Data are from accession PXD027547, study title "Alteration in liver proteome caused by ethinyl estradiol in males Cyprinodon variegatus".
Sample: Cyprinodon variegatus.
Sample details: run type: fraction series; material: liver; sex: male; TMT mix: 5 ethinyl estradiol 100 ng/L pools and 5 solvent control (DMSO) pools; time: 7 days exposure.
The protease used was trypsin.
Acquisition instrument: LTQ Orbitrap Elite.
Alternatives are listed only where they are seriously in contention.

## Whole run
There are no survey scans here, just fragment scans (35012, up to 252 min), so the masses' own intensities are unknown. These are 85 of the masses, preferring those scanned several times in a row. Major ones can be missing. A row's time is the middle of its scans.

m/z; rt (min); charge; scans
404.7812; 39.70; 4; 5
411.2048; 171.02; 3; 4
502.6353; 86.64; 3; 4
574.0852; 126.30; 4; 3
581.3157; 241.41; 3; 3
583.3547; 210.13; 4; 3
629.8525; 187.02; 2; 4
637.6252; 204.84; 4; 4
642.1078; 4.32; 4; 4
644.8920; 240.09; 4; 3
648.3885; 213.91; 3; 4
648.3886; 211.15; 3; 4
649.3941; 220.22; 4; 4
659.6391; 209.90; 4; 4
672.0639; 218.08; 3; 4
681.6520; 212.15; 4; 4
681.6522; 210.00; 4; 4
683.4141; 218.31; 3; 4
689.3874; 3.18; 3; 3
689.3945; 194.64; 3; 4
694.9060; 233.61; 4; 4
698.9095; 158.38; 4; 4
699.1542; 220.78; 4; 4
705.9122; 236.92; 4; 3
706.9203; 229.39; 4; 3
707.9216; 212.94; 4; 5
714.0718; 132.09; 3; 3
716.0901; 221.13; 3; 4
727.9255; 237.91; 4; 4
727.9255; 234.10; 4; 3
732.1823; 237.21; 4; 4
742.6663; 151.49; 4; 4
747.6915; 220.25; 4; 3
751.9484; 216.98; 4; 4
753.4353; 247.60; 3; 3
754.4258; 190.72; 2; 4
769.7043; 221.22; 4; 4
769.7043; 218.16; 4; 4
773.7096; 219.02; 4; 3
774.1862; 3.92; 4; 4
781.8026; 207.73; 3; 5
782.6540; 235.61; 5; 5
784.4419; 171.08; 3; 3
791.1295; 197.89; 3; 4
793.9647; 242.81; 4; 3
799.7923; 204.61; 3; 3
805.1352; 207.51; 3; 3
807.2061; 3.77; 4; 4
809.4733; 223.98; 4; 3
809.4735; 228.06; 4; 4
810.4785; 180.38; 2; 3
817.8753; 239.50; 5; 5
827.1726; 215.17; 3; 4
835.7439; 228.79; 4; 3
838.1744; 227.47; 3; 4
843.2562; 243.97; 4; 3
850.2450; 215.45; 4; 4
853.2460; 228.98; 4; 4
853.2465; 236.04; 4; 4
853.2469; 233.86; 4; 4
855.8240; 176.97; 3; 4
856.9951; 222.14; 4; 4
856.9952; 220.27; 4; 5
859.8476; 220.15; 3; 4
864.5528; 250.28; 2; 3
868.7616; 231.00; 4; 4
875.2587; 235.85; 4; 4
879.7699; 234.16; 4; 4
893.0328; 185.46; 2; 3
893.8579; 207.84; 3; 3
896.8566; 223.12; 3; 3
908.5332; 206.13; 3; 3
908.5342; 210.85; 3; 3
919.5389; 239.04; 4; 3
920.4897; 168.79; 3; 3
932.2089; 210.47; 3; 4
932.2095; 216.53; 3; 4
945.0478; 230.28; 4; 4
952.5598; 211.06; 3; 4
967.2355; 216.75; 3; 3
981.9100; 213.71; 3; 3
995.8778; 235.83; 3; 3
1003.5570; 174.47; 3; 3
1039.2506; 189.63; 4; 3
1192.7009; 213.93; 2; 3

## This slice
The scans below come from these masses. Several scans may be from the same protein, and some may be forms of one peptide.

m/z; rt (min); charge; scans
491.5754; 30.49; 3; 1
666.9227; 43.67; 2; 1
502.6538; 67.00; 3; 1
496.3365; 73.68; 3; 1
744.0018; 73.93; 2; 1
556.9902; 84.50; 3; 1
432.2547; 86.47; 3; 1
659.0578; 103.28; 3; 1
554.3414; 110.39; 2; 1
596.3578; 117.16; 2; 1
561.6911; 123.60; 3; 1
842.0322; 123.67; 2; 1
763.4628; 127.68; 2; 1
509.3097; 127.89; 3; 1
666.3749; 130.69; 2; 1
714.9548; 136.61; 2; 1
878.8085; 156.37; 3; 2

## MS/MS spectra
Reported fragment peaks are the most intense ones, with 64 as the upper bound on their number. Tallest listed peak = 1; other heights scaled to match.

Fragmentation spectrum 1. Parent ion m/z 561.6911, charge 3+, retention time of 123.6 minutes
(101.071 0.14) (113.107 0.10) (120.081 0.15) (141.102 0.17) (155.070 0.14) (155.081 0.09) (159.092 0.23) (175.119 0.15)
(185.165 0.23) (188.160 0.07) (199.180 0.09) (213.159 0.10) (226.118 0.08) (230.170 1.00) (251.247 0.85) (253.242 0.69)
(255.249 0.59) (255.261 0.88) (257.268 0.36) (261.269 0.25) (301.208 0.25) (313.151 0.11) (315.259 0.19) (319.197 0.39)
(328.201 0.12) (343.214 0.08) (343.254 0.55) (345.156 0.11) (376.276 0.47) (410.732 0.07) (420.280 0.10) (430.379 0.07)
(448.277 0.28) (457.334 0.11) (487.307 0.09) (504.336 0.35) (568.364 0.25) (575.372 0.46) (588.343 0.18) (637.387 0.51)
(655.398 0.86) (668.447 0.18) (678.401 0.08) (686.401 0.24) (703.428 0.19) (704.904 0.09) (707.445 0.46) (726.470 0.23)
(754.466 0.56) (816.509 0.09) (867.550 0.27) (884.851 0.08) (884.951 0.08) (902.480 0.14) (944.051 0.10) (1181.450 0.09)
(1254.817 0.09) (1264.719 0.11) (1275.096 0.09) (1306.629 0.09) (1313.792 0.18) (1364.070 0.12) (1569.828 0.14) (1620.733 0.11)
Sequences that fit:
1) [+229.1629]-LPQSVLLQAQK[+229.1629] (very strong, 99%)
Source protein: Phosphoserine aminotransferase (A0A3Q2CWW5)
Peak assignments: intact tag = 230.170, b_4+ = 655.398, b_5+ = 754.466, b_1+ = 343.254, b_4-H2O+ = 637.387, y_1+ = 376.276, y_3+ = 575.372, y_2+ = 504.336, b_6+ = 867.550, b_3+ = 568.364, y_4-NH3+ = 686.401, a_5+ = 726.470, a_1+ = 315.259, y_4+ = 703.428, Q immonium = 101.071, PQS internal = 313.151, y_2-NH3+ = 487.307, y_5+ = 816.509

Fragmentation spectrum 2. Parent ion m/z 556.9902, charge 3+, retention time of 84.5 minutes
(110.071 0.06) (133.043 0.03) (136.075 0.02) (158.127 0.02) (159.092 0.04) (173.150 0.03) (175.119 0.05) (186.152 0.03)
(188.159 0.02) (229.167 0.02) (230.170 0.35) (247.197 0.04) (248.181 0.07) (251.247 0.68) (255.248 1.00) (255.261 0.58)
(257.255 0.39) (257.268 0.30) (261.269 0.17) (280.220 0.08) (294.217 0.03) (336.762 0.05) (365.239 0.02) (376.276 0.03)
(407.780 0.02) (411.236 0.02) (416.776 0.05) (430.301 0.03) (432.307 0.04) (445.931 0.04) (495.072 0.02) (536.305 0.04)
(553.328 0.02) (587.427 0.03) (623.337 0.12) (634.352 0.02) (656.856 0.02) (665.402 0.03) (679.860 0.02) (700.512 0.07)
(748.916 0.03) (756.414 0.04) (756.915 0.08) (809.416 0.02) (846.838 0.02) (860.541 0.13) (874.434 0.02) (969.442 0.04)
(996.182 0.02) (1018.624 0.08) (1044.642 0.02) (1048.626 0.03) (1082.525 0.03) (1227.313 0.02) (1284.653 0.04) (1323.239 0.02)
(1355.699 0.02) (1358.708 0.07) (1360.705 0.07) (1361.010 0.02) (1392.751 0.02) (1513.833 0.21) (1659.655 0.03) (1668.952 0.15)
Sequences that fit:
1) [+229.1629]-K[+229.1629]LC[+57.0215]WSC[+57.0215]K[+229.1629] (strong, 90%)
Source protein: Vacuolar protein sorting 13 homolog C (A0A3Q2C888)
Peak assignments: intact tag = 230.170, precursor+ = 1668.952, b_3+ = 860.541, y_3+ = 623.337, b_2+ = 700.512, y_5+ = 969.442, W immonium = 159.092, y_2+ = 536.305, y_1+ = 376.276, y_6+ = 1082.525, C(cam) immonium = 133.043, b_1+ = 587.427, b_1++ = 294.217, y_4+ = 809.416

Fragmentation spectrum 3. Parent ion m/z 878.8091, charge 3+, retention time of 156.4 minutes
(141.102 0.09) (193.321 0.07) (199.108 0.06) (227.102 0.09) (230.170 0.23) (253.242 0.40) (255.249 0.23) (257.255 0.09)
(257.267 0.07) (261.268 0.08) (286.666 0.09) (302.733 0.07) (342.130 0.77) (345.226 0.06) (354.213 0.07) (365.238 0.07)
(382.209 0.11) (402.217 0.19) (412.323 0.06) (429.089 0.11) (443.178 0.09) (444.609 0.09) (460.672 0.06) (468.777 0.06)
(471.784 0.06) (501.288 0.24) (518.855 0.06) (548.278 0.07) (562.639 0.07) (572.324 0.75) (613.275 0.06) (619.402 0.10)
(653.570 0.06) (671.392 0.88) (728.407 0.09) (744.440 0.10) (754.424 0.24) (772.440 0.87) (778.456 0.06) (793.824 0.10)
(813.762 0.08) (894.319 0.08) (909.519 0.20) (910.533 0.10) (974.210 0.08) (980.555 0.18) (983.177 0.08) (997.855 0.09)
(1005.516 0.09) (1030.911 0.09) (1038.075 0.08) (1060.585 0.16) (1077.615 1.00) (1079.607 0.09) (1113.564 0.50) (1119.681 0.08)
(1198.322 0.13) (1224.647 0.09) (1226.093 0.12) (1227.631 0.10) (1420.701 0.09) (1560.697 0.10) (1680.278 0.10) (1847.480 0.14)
Sequences that fit:
1) [+229.1629]-GDVAVTPEDLLSMPAGGVTLHGLR (strong, 90%)
Source protein: malate synthase (A0A3Q2C8C9)
Peak assignments: y_11+ = 1077.615, b_5+ = 671.392, b_6+ = 772.440, PED internal = 342.130, b_4+ = 572.324, b_9+ = 1113.564, b_6-H2O+ = 754.424, b_3+ = 501.288, intact tag = 230.170, y_9+ = 909.519, b_2+ = 402.217, y_10+ = 980.555, y_11-NH3+ = 1060.585, PAGGV internal = 382.209, a_6+ = 744.440, TPED internal = 443.178, PE internal = 227.102, TP internal = 199.108, y_3+ = 345.226, y_7-NH3+ = 778.456

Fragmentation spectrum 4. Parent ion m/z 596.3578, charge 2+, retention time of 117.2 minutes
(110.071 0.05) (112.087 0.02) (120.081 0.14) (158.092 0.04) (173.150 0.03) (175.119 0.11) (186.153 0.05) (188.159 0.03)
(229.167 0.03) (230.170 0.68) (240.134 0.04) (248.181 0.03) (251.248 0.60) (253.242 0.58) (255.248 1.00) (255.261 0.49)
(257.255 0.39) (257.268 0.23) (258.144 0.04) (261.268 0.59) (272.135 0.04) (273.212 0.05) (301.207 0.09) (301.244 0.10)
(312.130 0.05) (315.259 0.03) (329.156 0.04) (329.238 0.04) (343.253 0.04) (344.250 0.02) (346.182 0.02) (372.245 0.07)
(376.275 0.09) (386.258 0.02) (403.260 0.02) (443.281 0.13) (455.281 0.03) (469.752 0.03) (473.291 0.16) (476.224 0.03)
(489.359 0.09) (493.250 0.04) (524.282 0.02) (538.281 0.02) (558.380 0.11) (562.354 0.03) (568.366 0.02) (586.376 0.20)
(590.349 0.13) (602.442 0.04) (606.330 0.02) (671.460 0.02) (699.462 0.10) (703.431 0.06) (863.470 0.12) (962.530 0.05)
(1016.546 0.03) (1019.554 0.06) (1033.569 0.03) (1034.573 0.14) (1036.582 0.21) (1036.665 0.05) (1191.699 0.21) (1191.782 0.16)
Sequences that fit:
1) [+229.1629]-VGSIIFGNR (very strong, 99%)
Source protein: Pyridoxal phosphate homeostasis protein (PROSC, A0A3Q2E3Z2)
Peak assignments: intact tag = 230.170, precursor+ = 1191.699, b_4+ = 586.376, b_3+ = 473.291, F immonium = 120.081, y_8+ = 863.470, y_1+ = 175.119, a_4+ = 558.380, a_1+ = 301.244, b_5+ = 699.462, b_1+ = 329.238, y_1-NH3+ = 158.092, y_2-NH3+ = 272.135, y_4+ = 493.250, y_3-NH3+ = 329.156, y_4-NH3+ = 476.224, b_3-H2O+ = 455.281, a_5+ = 671.460, R-NH3 immonium = 112.087, y_3+ = 346.182, b_2+ = 386.258, b_4-H2O+ = 568.366, y_5+ = 606.330
Likely co-fragmented peptide: [+229.1629]-AAAFILK[+229.1629]/2 at m/z 596.40, with b_2+ = 372.245, y_1+ = 376.275, b_3+ = 443.281, y_2+ = 489.359, b_4+ = 590.349, y_3+ = 602.442, b_5+ = 703.431

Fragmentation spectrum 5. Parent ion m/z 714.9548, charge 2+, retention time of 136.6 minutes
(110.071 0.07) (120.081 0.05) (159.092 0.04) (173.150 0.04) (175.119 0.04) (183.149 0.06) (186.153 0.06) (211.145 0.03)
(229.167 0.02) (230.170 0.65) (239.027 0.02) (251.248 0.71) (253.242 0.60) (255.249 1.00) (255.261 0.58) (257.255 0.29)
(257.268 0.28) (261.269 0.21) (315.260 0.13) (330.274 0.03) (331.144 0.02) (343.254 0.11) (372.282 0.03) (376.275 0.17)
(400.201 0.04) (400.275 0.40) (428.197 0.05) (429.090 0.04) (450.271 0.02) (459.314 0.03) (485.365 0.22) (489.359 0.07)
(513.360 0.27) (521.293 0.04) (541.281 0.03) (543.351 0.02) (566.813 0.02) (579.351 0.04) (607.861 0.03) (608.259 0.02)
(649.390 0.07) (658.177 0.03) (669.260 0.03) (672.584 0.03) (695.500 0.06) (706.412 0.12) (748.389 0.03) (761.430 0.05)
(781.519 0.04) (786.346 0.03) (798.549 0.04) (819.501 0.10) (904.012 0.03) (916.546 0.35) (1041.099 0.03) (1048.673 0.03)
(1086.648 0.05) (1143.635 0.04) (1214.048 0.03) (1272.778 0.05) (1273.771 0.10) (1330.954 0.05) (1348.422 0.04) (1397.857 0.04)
Sequences that fit:
1) [+229.1629]-LGLPLGC[+57.0215]IK[+229.1629] (very strong, 99%)
Source protein: malate synthase (A0A3Q2C8C9)
Peak assignments: intact tag = 230.170, b_2+ = 400.275, y_6+ = 916.546, b_3+ = 513.360, a_3+ = 485.365, y_1+ = 376.275, a_1+ = 315.260, y_4+ = 706.412, b_1+ = 343.254, y_5+ = 819.501, y_2+ = 489.359, y_3+ = 649.390, y_8+ = 1086.648, PLGC[+57.0215] internal = 428.197, PLGC[+57.0215]I internal = 541.281, a_2+ = 372.282, LGC[+57.0215] internal = 331.144

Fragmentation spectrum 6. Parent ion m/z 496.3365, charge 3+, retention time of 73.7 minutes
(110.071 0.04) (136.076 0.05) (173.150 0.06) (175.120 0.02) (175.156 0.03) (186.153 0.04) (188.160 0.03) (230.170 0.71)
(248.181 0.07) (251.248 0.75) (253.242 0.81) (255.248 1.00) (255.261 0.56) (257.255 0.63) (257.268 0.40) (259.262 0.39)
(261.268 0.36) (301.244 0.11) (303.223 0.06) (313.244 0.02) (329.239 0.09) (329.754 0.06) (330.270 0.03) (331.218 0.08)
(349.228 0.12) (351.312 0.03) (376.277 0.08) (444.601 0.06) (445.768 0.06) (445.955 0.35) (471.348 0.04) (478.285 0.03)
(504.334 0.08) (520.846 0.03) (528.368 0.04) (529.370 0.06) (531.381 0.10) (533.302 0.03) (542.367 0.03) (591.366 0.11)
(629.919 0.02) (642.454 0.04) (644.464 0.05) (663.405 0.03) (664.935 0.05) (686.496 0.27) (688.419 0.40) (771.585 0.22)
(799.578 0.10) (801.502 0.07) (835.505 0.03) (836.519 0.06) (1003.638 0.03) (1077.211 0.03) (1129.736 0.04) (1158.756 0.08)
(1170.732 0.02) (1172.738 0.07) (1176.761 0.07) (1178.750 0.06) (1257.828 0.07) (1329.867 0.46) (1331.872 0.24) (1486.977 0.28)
Sequences that fit:
1) [+229.1629]-VK[+229.1629]LPSGAK[+229.1629] (very strong, 99%)
Source protein: Large ribosomal subunit protein uL2 (A0A3Q2GL56)
Peak assignments: intact tag = 230.170, y_5+ = 688.419, b_2+ = 686.496, a_3+ = 771.585, a_1+ = 301.244, y_4+ = 591.366, b_3+ = 799.578, b_1+ = 329.239, y_3+ = 504.334, y_1+ = 376.277, y_7+ = 1158.756, y_6+ = 801.502, b_6++ = 520.846

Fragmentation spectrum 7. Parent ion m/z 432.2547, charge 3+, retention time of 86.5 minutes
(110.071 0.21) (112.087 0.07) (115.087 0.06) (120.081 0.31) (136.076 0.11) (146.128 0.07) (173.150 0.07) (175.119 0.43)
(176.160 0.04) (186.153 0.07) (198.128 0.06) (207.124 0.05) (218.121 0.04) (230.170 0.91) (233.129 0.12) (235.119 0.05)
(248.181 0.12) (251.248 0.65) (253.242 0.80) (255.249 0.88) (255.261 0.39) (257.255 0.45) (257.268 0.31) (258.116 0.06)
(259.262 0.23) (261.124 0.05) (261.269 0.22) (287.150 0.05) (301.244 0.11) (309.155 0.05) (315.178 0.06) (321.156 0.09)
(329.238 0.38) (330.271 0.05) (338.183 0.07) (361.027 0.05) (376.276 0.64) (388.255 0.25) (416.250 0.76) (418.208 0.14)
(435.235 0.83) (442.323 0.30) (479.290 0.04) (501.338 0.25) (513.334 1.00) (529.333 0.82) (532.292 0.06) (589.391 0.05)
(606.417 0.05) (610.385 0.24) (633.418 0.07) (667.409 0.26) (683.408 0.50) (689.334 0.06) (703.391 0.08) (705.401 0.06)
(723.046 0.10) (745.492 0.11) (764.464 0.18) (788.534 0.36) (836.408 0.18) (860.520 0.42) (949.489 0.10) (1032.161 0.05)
Sequences that fit:
1) [+229.1629]-VIFRDPYR (very strong, 99%)
Source protein: Large ribosomal subunit protein uL2 (A0A3Q2GL56)
Peak assignments: intact tag = 230.170, y_3+ = 435.235, y_1+ = 175.119, b_5+ = 860.520, b_1+ = 329.238, F immonium = 120.081, b_2+ = 442.323, y_6-NH3+ = 836.408, y_3-NH3+ = 418.208, a_1+ = 301.244, b_4+ = 745.492, Y immonium = 136.076, y_7-NH3+ = 949.489, y_2-NH3+ = 321.156, R-NH3 immonium = 112.087, y_2+ = 338.183, y_5-NH3+ = 689.334, b_3+ = 589.391, b_6++ = 479.290, y_3++ = 218.121
Likely co-fragmented peptide: [+229.1629]-WLPGPHK[+229.1629]/3 at m/z 431.60, with y_1+ = 376.276, y_2+ = 513.334, b_2+ = 529.333, y_3+ = 610.385, y_4+ = 667.409, b_4+ = 683.408, y_5+ = 764.464

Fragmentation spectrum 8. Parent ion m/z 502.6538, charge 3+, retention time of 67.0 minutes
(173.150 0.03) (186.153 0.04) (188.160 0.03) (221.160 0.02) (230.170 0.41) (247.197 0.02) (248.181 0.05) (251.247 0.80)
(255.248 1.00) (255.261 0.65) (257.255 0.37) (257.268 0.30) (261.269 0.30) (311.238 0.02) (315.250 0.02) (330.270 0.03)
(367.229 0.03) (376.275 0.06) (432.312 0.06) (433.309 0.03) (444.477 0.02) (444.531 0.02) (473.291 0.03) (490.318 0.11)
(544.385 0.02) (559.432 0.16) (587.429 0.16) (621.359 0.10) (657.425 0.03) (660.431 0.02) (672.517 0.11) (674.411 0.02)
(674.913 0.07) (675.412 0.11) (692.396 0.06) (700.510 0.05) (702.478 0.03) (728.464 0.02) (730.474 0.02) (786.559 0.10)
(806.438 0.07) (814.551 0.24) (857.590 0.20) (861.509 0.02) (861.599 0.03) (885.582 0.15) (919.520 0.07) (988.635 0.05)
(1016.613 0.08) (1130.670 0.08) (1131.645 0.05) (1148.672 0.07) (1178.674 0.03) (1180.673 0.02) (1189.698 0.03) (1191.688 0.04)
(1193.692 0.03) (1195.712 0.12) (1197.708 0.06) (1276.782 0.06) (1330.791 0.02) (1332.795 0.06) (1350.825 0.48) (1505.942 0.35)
Sequences that fit:
1) [+229.1629]-K[+229.1629]LNAMNK[+229.1629] (very strong, 99%)
Source protein: Delta(3,5)-Delta(2,4)-dienoyl-CoA isomerase, mitochondrial (A0A3Q2EFD2)
Peak assignments: intact tag = 230.170, precursor+ = 1505.942, b_3+ = 814.551, a_4+ = 857.590, a_1+ = 559.432, b_1+ = 587.429, b_4+ = 885.582, a_2+ = 672.517, y_2+ = 490.318, y_3+ = 621.359, a_3+ = 786.559, b_6+ = 1130.670, y_5+ = 806.438, y_6+ = 919.520, y_1+ = 376.275, y_4+ = 692.396, b_2+ = 700.510, y_2-NH3+ = 473.291

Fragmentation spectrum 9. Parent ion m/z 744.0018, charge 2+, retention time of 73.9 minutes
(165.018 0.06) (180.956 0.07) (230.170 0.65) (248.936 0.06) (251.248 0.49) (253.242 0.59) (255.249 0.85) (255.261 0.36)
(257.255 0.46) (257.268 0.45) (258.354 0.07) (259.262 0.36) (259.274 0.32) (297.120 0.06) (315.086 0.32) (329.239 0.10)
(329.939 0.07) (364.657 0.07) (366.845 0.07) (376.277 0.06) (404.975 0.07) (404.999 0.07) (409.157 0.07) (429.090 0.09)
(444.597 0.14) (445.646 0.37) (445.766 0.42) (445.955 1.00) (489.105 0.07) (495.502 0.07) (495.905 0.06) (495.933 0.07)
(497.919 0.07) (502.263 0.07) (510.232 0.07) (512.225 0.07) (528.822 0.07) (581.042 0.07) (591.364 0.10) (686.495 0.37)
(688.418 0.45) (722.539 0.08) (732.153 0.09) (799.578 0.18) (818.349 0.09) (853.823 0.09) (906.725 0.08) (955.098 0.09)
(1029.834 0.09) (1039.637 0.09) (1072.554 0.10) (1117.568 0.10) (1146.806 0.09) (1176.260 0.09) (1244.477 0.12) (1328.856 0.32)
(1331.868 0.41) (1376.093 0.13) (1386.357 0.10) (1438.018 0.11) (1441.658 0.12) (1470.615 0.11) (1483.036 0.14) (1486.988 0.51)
Same neutral mass as scan 6, at another charge and at about the same time. Shared peaks include that scan's b_1+, b_2+, b_3+, y_1+, y_4+ and y_5+.
Sequences that fit:
1) [+229.1629]-VK[+229.1629]LPSGAK[+229.1629] (strong, 90%)
Source protein: Large ribosomal subunit protein uL2 (A0A3Q2GL56)
Peak assignments: intact tag = 230.170, precursor+ = 1486.988, y_5+ = 688.418, b_2+ = 686.495, b_3+ = 799.578, y_4+ = 591.364, b_1+ = 329.239, y_1+ = 376.277

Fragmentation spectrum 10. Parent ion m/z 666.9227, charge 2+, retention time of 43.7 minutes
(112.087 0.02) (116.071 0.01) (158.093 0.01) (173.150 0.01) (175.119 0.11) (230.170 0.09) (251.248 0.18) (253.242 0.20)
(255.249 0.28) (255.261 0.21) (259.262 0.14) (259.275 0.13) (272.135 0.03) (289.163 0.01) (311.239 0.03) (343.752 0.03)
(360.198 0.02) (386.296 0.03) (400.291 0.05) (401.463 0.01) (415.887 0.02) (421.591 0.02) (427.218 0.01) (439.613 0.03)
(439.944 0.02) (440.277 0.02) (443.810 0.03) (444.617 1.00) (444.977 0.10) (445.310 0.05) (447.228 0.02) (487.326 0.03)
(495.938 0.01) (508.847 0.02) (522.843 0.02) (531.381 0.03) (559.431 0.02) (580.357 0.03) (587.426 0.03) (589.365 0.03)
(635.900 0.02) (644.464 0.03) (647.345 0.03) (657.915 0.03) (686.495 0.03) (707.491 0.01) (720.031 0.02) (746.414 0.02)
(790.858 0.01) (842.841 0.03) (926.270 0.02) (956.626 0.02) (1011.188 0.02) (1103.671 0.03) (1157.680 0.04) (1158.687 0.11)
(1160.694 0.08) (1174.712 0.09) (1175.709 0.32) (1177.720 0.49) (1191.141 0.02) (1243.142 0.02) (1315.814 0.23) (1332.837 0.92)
Sequences that fit:
1) [+229.1629]-K[+229.1629]VISSANR (strong, 90%)
Source protein: Large ribosomal subunit protein uL2 (A0A3Q2GL56)
Peak assignments: precursor+ = 1332.837, y_1+ = 175.119, intact tag = 230.170, b_1+ = 587.426, precursor-H2O++ = 657.915, b_2+ = 686.495, y_6+ = 647.345, b_5++ = 487.326, y_2-NH3+ = 272.135, b_4++ = 443.810, b_6++ = 522.843, y_4+ = 447.228, y_7+ = 746.414, R-NH3 immonium = 112.087, y_3+ = 360.198, a_1+ = 559.431, y_1-NH3+ = 158.093, y_2+ = 289.163

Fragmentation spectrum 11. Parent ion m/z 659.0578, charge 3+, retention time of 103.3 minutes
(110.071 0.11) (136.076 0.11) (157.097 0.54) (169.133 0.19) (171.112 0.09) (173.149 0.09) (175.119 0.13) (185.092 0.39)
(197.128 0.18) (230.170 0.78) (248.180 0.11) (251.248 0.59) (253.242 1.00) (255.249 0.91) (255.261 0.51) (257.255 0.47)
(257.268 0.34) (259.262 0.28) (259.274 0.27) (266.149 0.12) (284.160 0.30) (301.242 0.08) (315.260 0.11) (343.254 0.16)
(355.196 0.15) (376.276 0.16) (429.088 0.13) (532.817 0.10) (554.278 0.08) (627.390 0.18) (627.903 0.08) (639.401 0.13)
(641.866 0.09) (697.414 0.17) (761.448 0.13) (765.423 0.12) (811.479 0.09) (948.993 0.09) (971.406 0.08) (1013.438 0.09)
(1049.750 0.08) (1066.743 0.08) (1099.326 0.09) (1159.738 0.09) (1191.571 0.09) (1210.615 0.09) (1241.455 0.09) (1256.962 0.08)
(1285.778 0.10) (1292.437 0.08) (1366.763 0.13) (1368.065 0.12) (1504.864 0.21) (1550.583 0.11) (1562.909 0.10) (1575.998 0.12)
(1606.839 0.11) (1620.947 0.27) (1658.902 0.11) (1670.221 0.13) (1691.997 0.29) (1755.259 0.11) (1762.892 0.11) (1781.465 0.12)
Sequences that fit:
1) SPVAVQGTK[+229.1629]LNLIYSR (strong, 85%)
2) anything else (very weak, 15%)
Source protein: Delta(3,5)-Delta(2,4)-dienoyl-CoA isomerase, mitochondrial (A0A3Q2EFD2)
Peak assignments: intact tag = 230.170, a_2+ = 157.097, b_2+ = 185.092, b_3+ = 284.160, y_13+ = 1691.997, y_12+ = 1620.947, y_11-NH3+ = 1504.864, y_10++ = 697.414, b_4+ = 355.196, y_11++ = 761.448, y_1+ = 175.119, b_3-H2O+ = 266.149, y_6+ = 765.423, Y immonium = 136.076

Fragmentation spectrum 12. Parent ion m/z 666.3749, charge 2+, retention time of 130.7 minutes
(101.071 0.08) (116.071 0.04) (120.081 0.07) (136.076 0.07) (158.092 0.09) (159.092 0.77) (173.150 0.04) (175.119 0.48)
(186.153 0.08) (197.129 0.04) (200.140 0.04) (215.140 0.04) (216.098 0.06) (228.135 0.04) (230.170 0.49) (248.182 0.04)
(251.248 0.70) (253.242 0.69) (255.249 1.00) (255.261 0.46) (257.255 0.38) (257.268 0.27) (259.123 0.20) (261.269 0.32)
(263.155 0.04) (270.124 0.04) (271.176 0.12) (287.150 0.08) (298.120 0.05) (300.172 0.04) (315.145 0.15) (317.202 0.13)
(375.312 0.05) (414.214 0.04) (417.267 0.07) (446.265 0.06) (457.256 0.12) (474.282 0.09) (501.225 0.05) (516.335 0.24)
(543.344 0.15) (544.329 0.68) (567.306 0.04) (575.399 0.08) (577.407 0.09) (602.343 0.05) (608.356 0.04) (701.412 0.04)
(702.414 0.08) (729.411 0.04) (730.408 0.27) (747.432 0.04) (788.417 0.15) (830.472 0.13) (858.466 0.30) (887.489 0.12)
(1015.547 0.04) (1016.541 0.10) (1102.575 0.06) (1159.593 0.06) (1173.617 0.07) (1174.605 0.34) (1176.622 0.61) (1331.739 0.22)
Sequences that fit:
1) [+229.1629]-SQVWQWIR (very strong, 99%)
Source protein: malate synthase (A0A3Q2C8C9)
Peak assignments: W immonium = 159.092, b_3+ = 544.329, intact tag = 230.170, y_1+ = 175.119, b_5+ = 858.466, b_4+ = 730.408, a_3+ = 516.335, precursor+ = 1331.739, y_5+ = 788.417, b_1+ = 317.202, a_5+ = 830.472, y_2-NH3+ = 271.176, y_6+ = 887.489, y_3-NH3+ = 457.256, y_1-NH3+ = 158.092, y_3+ = 474.282, a_4+ = 702.414, Q immonium = 101.071, a_2+ = 417.267, WQW internal = 501.225, y_4+ = 602.343, QVW internal = 414.214, y_7+ = 1015.547

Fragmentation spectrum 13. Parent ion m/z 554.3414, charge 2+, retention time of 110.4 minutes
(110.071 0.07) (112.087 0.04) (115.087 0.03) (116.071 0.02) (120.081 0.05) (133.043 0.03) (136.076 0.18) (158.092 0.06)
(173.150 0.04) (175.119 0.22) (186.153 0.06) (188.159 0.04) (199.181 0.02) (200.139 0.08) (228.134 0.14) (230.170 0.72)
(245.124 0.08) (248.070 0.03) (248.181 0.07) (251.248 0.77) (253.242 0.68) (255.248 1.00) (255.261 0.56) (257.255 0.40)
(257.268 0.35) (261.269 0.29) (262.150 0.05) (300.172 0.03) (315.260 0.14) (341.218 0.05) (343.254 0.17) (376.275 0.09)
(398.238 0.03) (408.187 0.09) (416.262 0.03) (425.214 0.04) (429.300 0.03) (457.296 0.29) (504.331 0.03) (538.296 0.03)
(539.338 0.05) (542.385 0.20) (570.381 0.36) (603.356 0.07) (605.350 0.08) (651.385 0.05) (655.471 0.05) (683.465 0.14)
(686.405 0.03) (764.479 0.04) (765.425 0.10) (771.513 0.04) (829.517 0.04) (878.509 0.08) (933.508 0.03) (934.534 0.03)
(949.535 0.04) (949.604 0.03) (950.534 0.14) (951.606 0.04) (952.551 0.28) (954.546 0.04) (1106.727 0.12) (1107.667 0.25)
Sequences that fit:
1) [+229.1629]-LNLIYSR (very strong, 99%)
Source protein: Delta(3,5)-Delta(2,4)-dienoyl-CoA isomerase, mitochondrial (A0A3Q2EFD2)
Peak assignments: intact tag = 230.170, b_3+ = 570.381, b_2+ = 457.296, precursor+ = 1107.667, y_1+ = 175.119, a_3+ = 542.385, Y immonium = 136.076, b_1+ = 343.254, a_1+ = 315.260, b_4+ = 683.465, y_6+ = 765.425, y_3-NH3+ = 408.187, y_2-NH3+ = 245.124, y_1-NH3+ = 158.092, y_5+ = 651.385, a_4+ = 655.471, NLI internal = 341.218, y_2+ = 262.150, y_3+ = 425.214, R-NH3 immonium = 112.087, a_2+ = 429.300, y_4+ = 538.296

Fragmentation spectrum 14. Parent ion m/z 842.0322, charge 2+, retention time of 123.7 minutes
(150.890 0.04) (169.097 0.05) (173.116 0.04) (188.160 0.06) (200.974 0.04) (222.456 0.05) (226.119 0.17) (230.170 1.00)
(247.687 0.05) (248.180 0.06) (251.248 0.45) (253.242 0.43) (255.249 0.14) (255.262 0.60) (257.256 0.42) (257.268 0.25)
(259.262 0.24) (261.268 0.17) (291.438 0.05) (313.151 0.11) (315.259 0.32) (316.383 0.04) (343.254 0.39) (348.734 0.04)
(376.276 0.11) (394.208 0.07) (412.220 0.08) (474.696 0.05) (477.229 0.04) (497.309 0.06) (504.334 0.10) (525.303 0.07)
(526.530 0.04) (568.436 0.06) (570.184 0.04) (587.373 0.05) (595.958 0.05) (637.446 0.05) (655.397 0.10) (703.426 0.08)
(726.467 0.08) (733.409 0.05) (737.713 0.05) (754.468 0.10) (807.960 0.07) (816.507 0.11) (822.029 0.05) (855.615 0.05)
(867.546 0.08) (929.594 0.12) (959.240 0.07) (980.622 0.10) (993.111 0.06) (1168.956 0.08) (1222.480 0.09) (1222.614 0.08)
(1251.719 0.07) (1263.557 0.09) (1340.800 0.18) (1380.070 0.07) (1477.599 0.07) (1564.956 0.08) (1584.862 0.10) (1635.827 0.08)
The same neutral mass as scan 1, at another charge and at about the same time. Shared peaks include that scan's b_1+, b_4+, b_5+, b_6+, y_1+, y_2+, y_4+ and y_5+.
Sequences that fit:
1) [+229.1629]-LPQSVLLQAQK[+229.1629] (very strong, 99%)
Source protein: Phosphoserine aminotransferase (A0A3Q2CWW5)
Peak assignments: intact tag = 230.170, b_1+ = 343.254, a_1+ = 315.259, y_10+ = 1340.800, y_6+ = 929.594, PQS internal = 313.151, y_1+ = 376.276, y_5+ = 816.507, y_2+ = 504.334, b_5+ = 754.468, b_7+ = 980.622, b_4+ = 655.397, b_6+ = 867.546, y_4+ = 703.426, a_5+ = 726.467, PQSV internal = 412.220, PQSVL internal = 525.303

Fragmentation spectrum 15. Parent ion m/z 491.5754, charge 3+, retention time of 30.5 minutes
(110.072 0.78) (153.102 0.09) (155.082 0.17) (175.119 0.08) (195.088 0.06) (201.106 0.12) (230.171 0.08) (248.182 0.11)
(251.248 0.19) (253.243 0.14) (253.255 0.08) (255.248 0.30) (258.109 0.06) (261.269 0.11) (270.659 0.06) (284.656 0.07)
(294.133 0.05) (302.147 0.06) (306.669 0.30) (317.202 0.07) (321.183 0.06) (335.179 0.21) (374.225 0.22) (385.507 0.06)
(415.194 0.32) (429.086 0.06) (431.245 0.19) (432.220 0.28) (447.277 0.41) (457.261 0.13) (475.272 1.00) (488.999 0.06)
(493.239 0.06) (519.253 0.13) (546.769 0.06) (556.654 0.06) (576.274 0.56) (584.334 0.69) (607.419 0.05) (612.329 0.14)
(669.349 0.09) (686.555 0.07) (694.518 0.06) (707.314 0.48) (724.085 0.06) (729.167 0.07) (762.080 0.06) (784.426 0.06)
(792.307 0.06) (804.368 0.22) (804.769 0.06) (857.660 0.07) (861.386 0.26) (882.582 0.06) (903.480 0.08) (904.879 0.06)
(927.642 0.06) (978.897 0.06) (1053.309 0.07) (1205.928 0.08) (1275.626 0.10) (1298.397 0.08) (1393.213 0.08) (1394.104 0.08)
Sequences that fit:
1) [+229.1629]-SGTHGPMGSP[+15.9949]GSR (very strong, 99%)
Source protein: Collagen, type I, alpha 2 (A0A3Q2FX51)
Peak assignments: b_3+ = 475.272, H immonium = 110.072, a_4+ = 584.334, y_6+ = 576.274, y_7+ = 707.314, a_3+ = 447.277, y_4-NH3+ = 415.194, b_4++ = 306.669, y_4+ = 432.220, y_9+ = 861.386, b_2+ = 374.225, y_8+ = 804.368, b_5++ = 335.179, GP internal = 155.082, b_4+ = 612.329, b_3-H2O+ = 457.261, y_5+ = 519.253, b_5+ = 669.349, intact tag = 230.171, y_1+ = 175.119, b_1+ = 317.202, GSP[+15.9949] internal = 258.109, HG internal = 195.088, y_3-NH3+ = 302.147

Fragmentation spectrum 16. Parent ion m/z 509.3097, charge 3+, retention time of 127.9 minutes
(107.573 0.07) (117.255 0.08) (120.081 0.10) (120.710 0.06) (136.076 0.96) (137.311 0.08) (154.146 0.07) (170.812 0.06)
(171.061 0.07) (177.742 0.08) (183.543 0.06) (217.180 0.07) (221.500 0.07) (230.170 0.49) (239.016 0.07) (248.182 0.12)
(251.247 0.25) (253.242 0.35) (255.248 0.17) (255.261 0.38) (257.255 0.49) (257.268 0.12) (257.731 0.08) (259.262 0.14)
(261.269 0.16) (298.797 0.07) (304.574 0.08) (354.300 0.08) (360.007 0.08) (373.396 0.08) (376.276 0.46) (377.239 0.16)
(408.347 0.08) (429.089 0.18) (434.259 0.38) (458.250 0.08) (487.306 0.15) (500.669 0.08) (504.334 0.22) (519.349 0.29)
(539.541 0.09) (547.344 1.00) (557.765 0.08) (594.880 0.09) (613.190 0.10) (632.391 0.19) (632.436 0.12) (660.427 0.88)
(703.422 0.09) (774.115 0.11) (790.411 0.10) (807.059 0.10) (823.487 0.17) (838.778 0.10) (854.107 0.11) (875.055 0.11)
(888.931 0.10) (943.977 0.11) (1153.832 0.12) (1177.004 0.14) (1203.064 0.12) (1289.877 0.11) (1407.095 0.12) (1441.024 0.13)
Sequences that fit:
1) [+229.1629]-FGLIYAGAQK[+229.1629] (very strong, 99%)
Source protein: Phosphoserine aminotransferase (A0A3Q2CWW5)
Peak assignments: b_3+ = 547.344, Y immonium = 136.076, b_4+ = 660.427, intact tag = 230.170, y_1+ = 376.276, b_2+ = 434.259, a_3+ = 519.349, y_2+ = 504.334, y_4+ = 632.391, b_5+ = 823.487, b_1+ = 377.239, y_2-NH3+ = 487.306, a_4+ = 632.436, F immonium = 120.081

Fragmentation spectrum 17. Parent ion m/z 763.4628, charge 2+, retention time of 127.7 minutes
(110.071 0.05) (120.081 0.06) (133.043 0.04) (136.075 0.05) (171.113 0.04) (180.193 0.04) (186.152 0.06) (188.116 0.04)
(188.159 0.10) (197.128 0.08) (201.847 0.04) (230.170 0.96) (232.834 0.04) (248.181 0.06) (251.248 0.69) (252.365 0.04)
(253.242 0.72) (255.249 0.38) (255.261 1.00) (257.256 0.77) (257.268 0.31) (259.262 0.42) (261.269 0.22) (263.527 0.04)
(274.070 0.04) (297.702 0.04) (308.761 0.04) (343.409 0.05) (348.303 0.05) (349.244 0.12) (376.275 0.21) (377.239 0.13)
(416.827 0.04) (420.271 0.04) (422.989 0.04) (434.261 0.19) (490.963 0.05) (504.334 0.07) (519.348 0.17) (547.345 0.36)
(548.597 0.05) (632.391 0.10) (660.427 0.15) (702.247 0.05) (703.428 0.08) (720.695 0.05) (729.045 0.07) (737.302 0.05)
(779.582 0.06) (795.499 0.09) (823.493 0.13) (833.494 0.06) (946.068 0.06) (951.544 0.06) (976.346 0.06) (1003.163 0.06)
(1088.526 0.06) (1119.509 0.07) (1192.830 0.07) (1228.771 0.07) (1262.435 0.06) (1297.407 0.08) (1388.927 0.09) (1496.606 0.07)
Same neutral mass as scan 16, at another charge and at about the same time. Shared peaks include that scan's b_1+, b_2+, b_3+, b_4+, b_5+, y_1+, y_2+ and y_4+.
Sequences that fit:
1) [+229.1629]-FGLIYAGAQK[+229.1629] (very strong, 99%)
Source protein: Phosphoserine aminotransferase (A0A3Q2CWW5)
Peak assignments: intact tag = 230.170, b_3+ = 547.345, y_1+ = 376.275, b_2+ = 434.261, a_3+ = 519.348, b_4+ = 660.427, b_5+ = 823.493, b_1+ = 377.239, a_1+ = 349.244, y_4+ = 632.391, a_5+ = 795.499, y_5+ = 703.428, y_2+ = 504.334, F immonium = 120.081, b_7+ = 951.544, Y immonium = 136.075

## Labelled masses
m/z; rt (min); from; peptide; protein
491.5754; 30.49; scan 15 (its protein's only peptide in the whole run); [+229.1629]-SGTHGPMGSP[+15.9949]GSR; Collagen, type I, alpha 2 (A0A3Q2FX51) (rests on one peptide)
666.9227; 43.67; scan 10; [+229.1629]-K[+229.1629]VISSANR; Large ribosomal subunit protein uL2 (A0A3Q2GL56)
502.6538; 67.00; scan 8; [+229.1629]-K[+229.1629]LNAMNK[+229.1629]; Delta(3,5)-Delta(2,4)-dienoyl-CoA isomerase, mitochondrial (A0A3Q2EFD2)
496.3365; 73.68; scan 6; [+229.1629]-VK[+229.1629]LPSGAK[+229.1629]; Large ribosomal subunit protein uL2 (A0A3Q2GL56)
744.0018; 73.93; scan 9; [+229.1629]-VK[+229.1629]LPSGAK[+229.1629]; Large ribosomal subunit protein uL2 (A0A3Q2GL56)
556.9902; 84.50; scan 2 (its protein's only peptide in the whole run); [+229.1629]-K[+229.1629]LC[+57.0215]WSC[+57.0215]K[+229.1629]; Vacuolar protein sorting 13 homolog C (A0A3Q2C888) (rests on one peptide)
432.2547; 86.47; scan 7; [+229.1629]-VIFRDPYR; Large ribosomal subunit protein uL2 (A0A3Q2GL56)
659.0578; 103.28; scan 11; SPVAVQGTK[+229.1629]LNLIYSR; Delta(3,5)-Delta(2,4)-dienoyl-CoA isomerase, mitochondrial (A0A3Q2EFD2)
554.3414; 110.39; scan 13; [+229.1629]-LNLIYSR; Delta(3,5)-Delta(2,4)-dienoyl-CoA isomerase, mitochondrial (A0A3Q2EFD2)
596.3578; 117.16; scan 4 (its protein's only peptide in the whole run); [+229.1629]-VGSIIFGNR; PROSC (rests on one peptide)
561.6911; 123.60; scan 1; [+229.1629]-LPQSVLLQAQK[+229.1629]; Phosphoserine aminotransferase (A0A3Q2CWW5)
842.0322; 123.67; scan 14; [+229.1629]-LPQSVLLQAQK[+229.1629]; Phosphoserine aminotransferase (A0A3Q2CWW5)
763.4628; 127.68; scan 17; [+229.1629]-FGLIYAGAQK[+229.1629]; Phosphoserine aminotransferase (A0A3Q2CWW5)
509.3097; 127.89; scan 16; [+229.1629]-FGLIYAGAQK[+229.1629]; Phosphoserine aminotransferase (A0A3Q2CWW5)
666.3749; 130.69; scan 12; [+229.1629]-SQVWQWIR; malate synthase (A0A3Q2C8C9)
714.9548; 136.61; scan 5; [+229.1629]-LGLPLGC[+57.0215]IK[+229.1629]; malate synthase (A0A3Q2C8C9)
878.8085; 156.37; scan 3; [+229.1629]-GDVAVTPEDLLSMPAGGVTLHGLR; malate synthase (A0A3Q2C8C9)

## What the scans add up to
- Scans 1, 14, 16 and 17: 2 peptides of Phosphoserine aminotransferase (A0A3Q2CWW5). These scans cover residues 16-26 and 190-199 of its 373 residues.
- Scans 3, 5 and 12: 3 peptides of malate synthase (A0A3Q2C8C9). These scans cover residues 209-217, 370-393 and 430-437 of its 528 residues.
- Scans 6, 7, 9 and 10: 3 peptides of Large ribosomal subunit protein uL2 (A0A3Q2GL56). These scans cover residues 61-68 and 148-163 of its 257 residues.
- Scans 8, 11 and 13: 3 peptides of Delta(3,5)-Delta(2,4)-dienoyl-CoA isomerase, mitochondrial (A0A3Q2EFD2). These scans cover residues 59-65 and 250-265 of its 310 residues.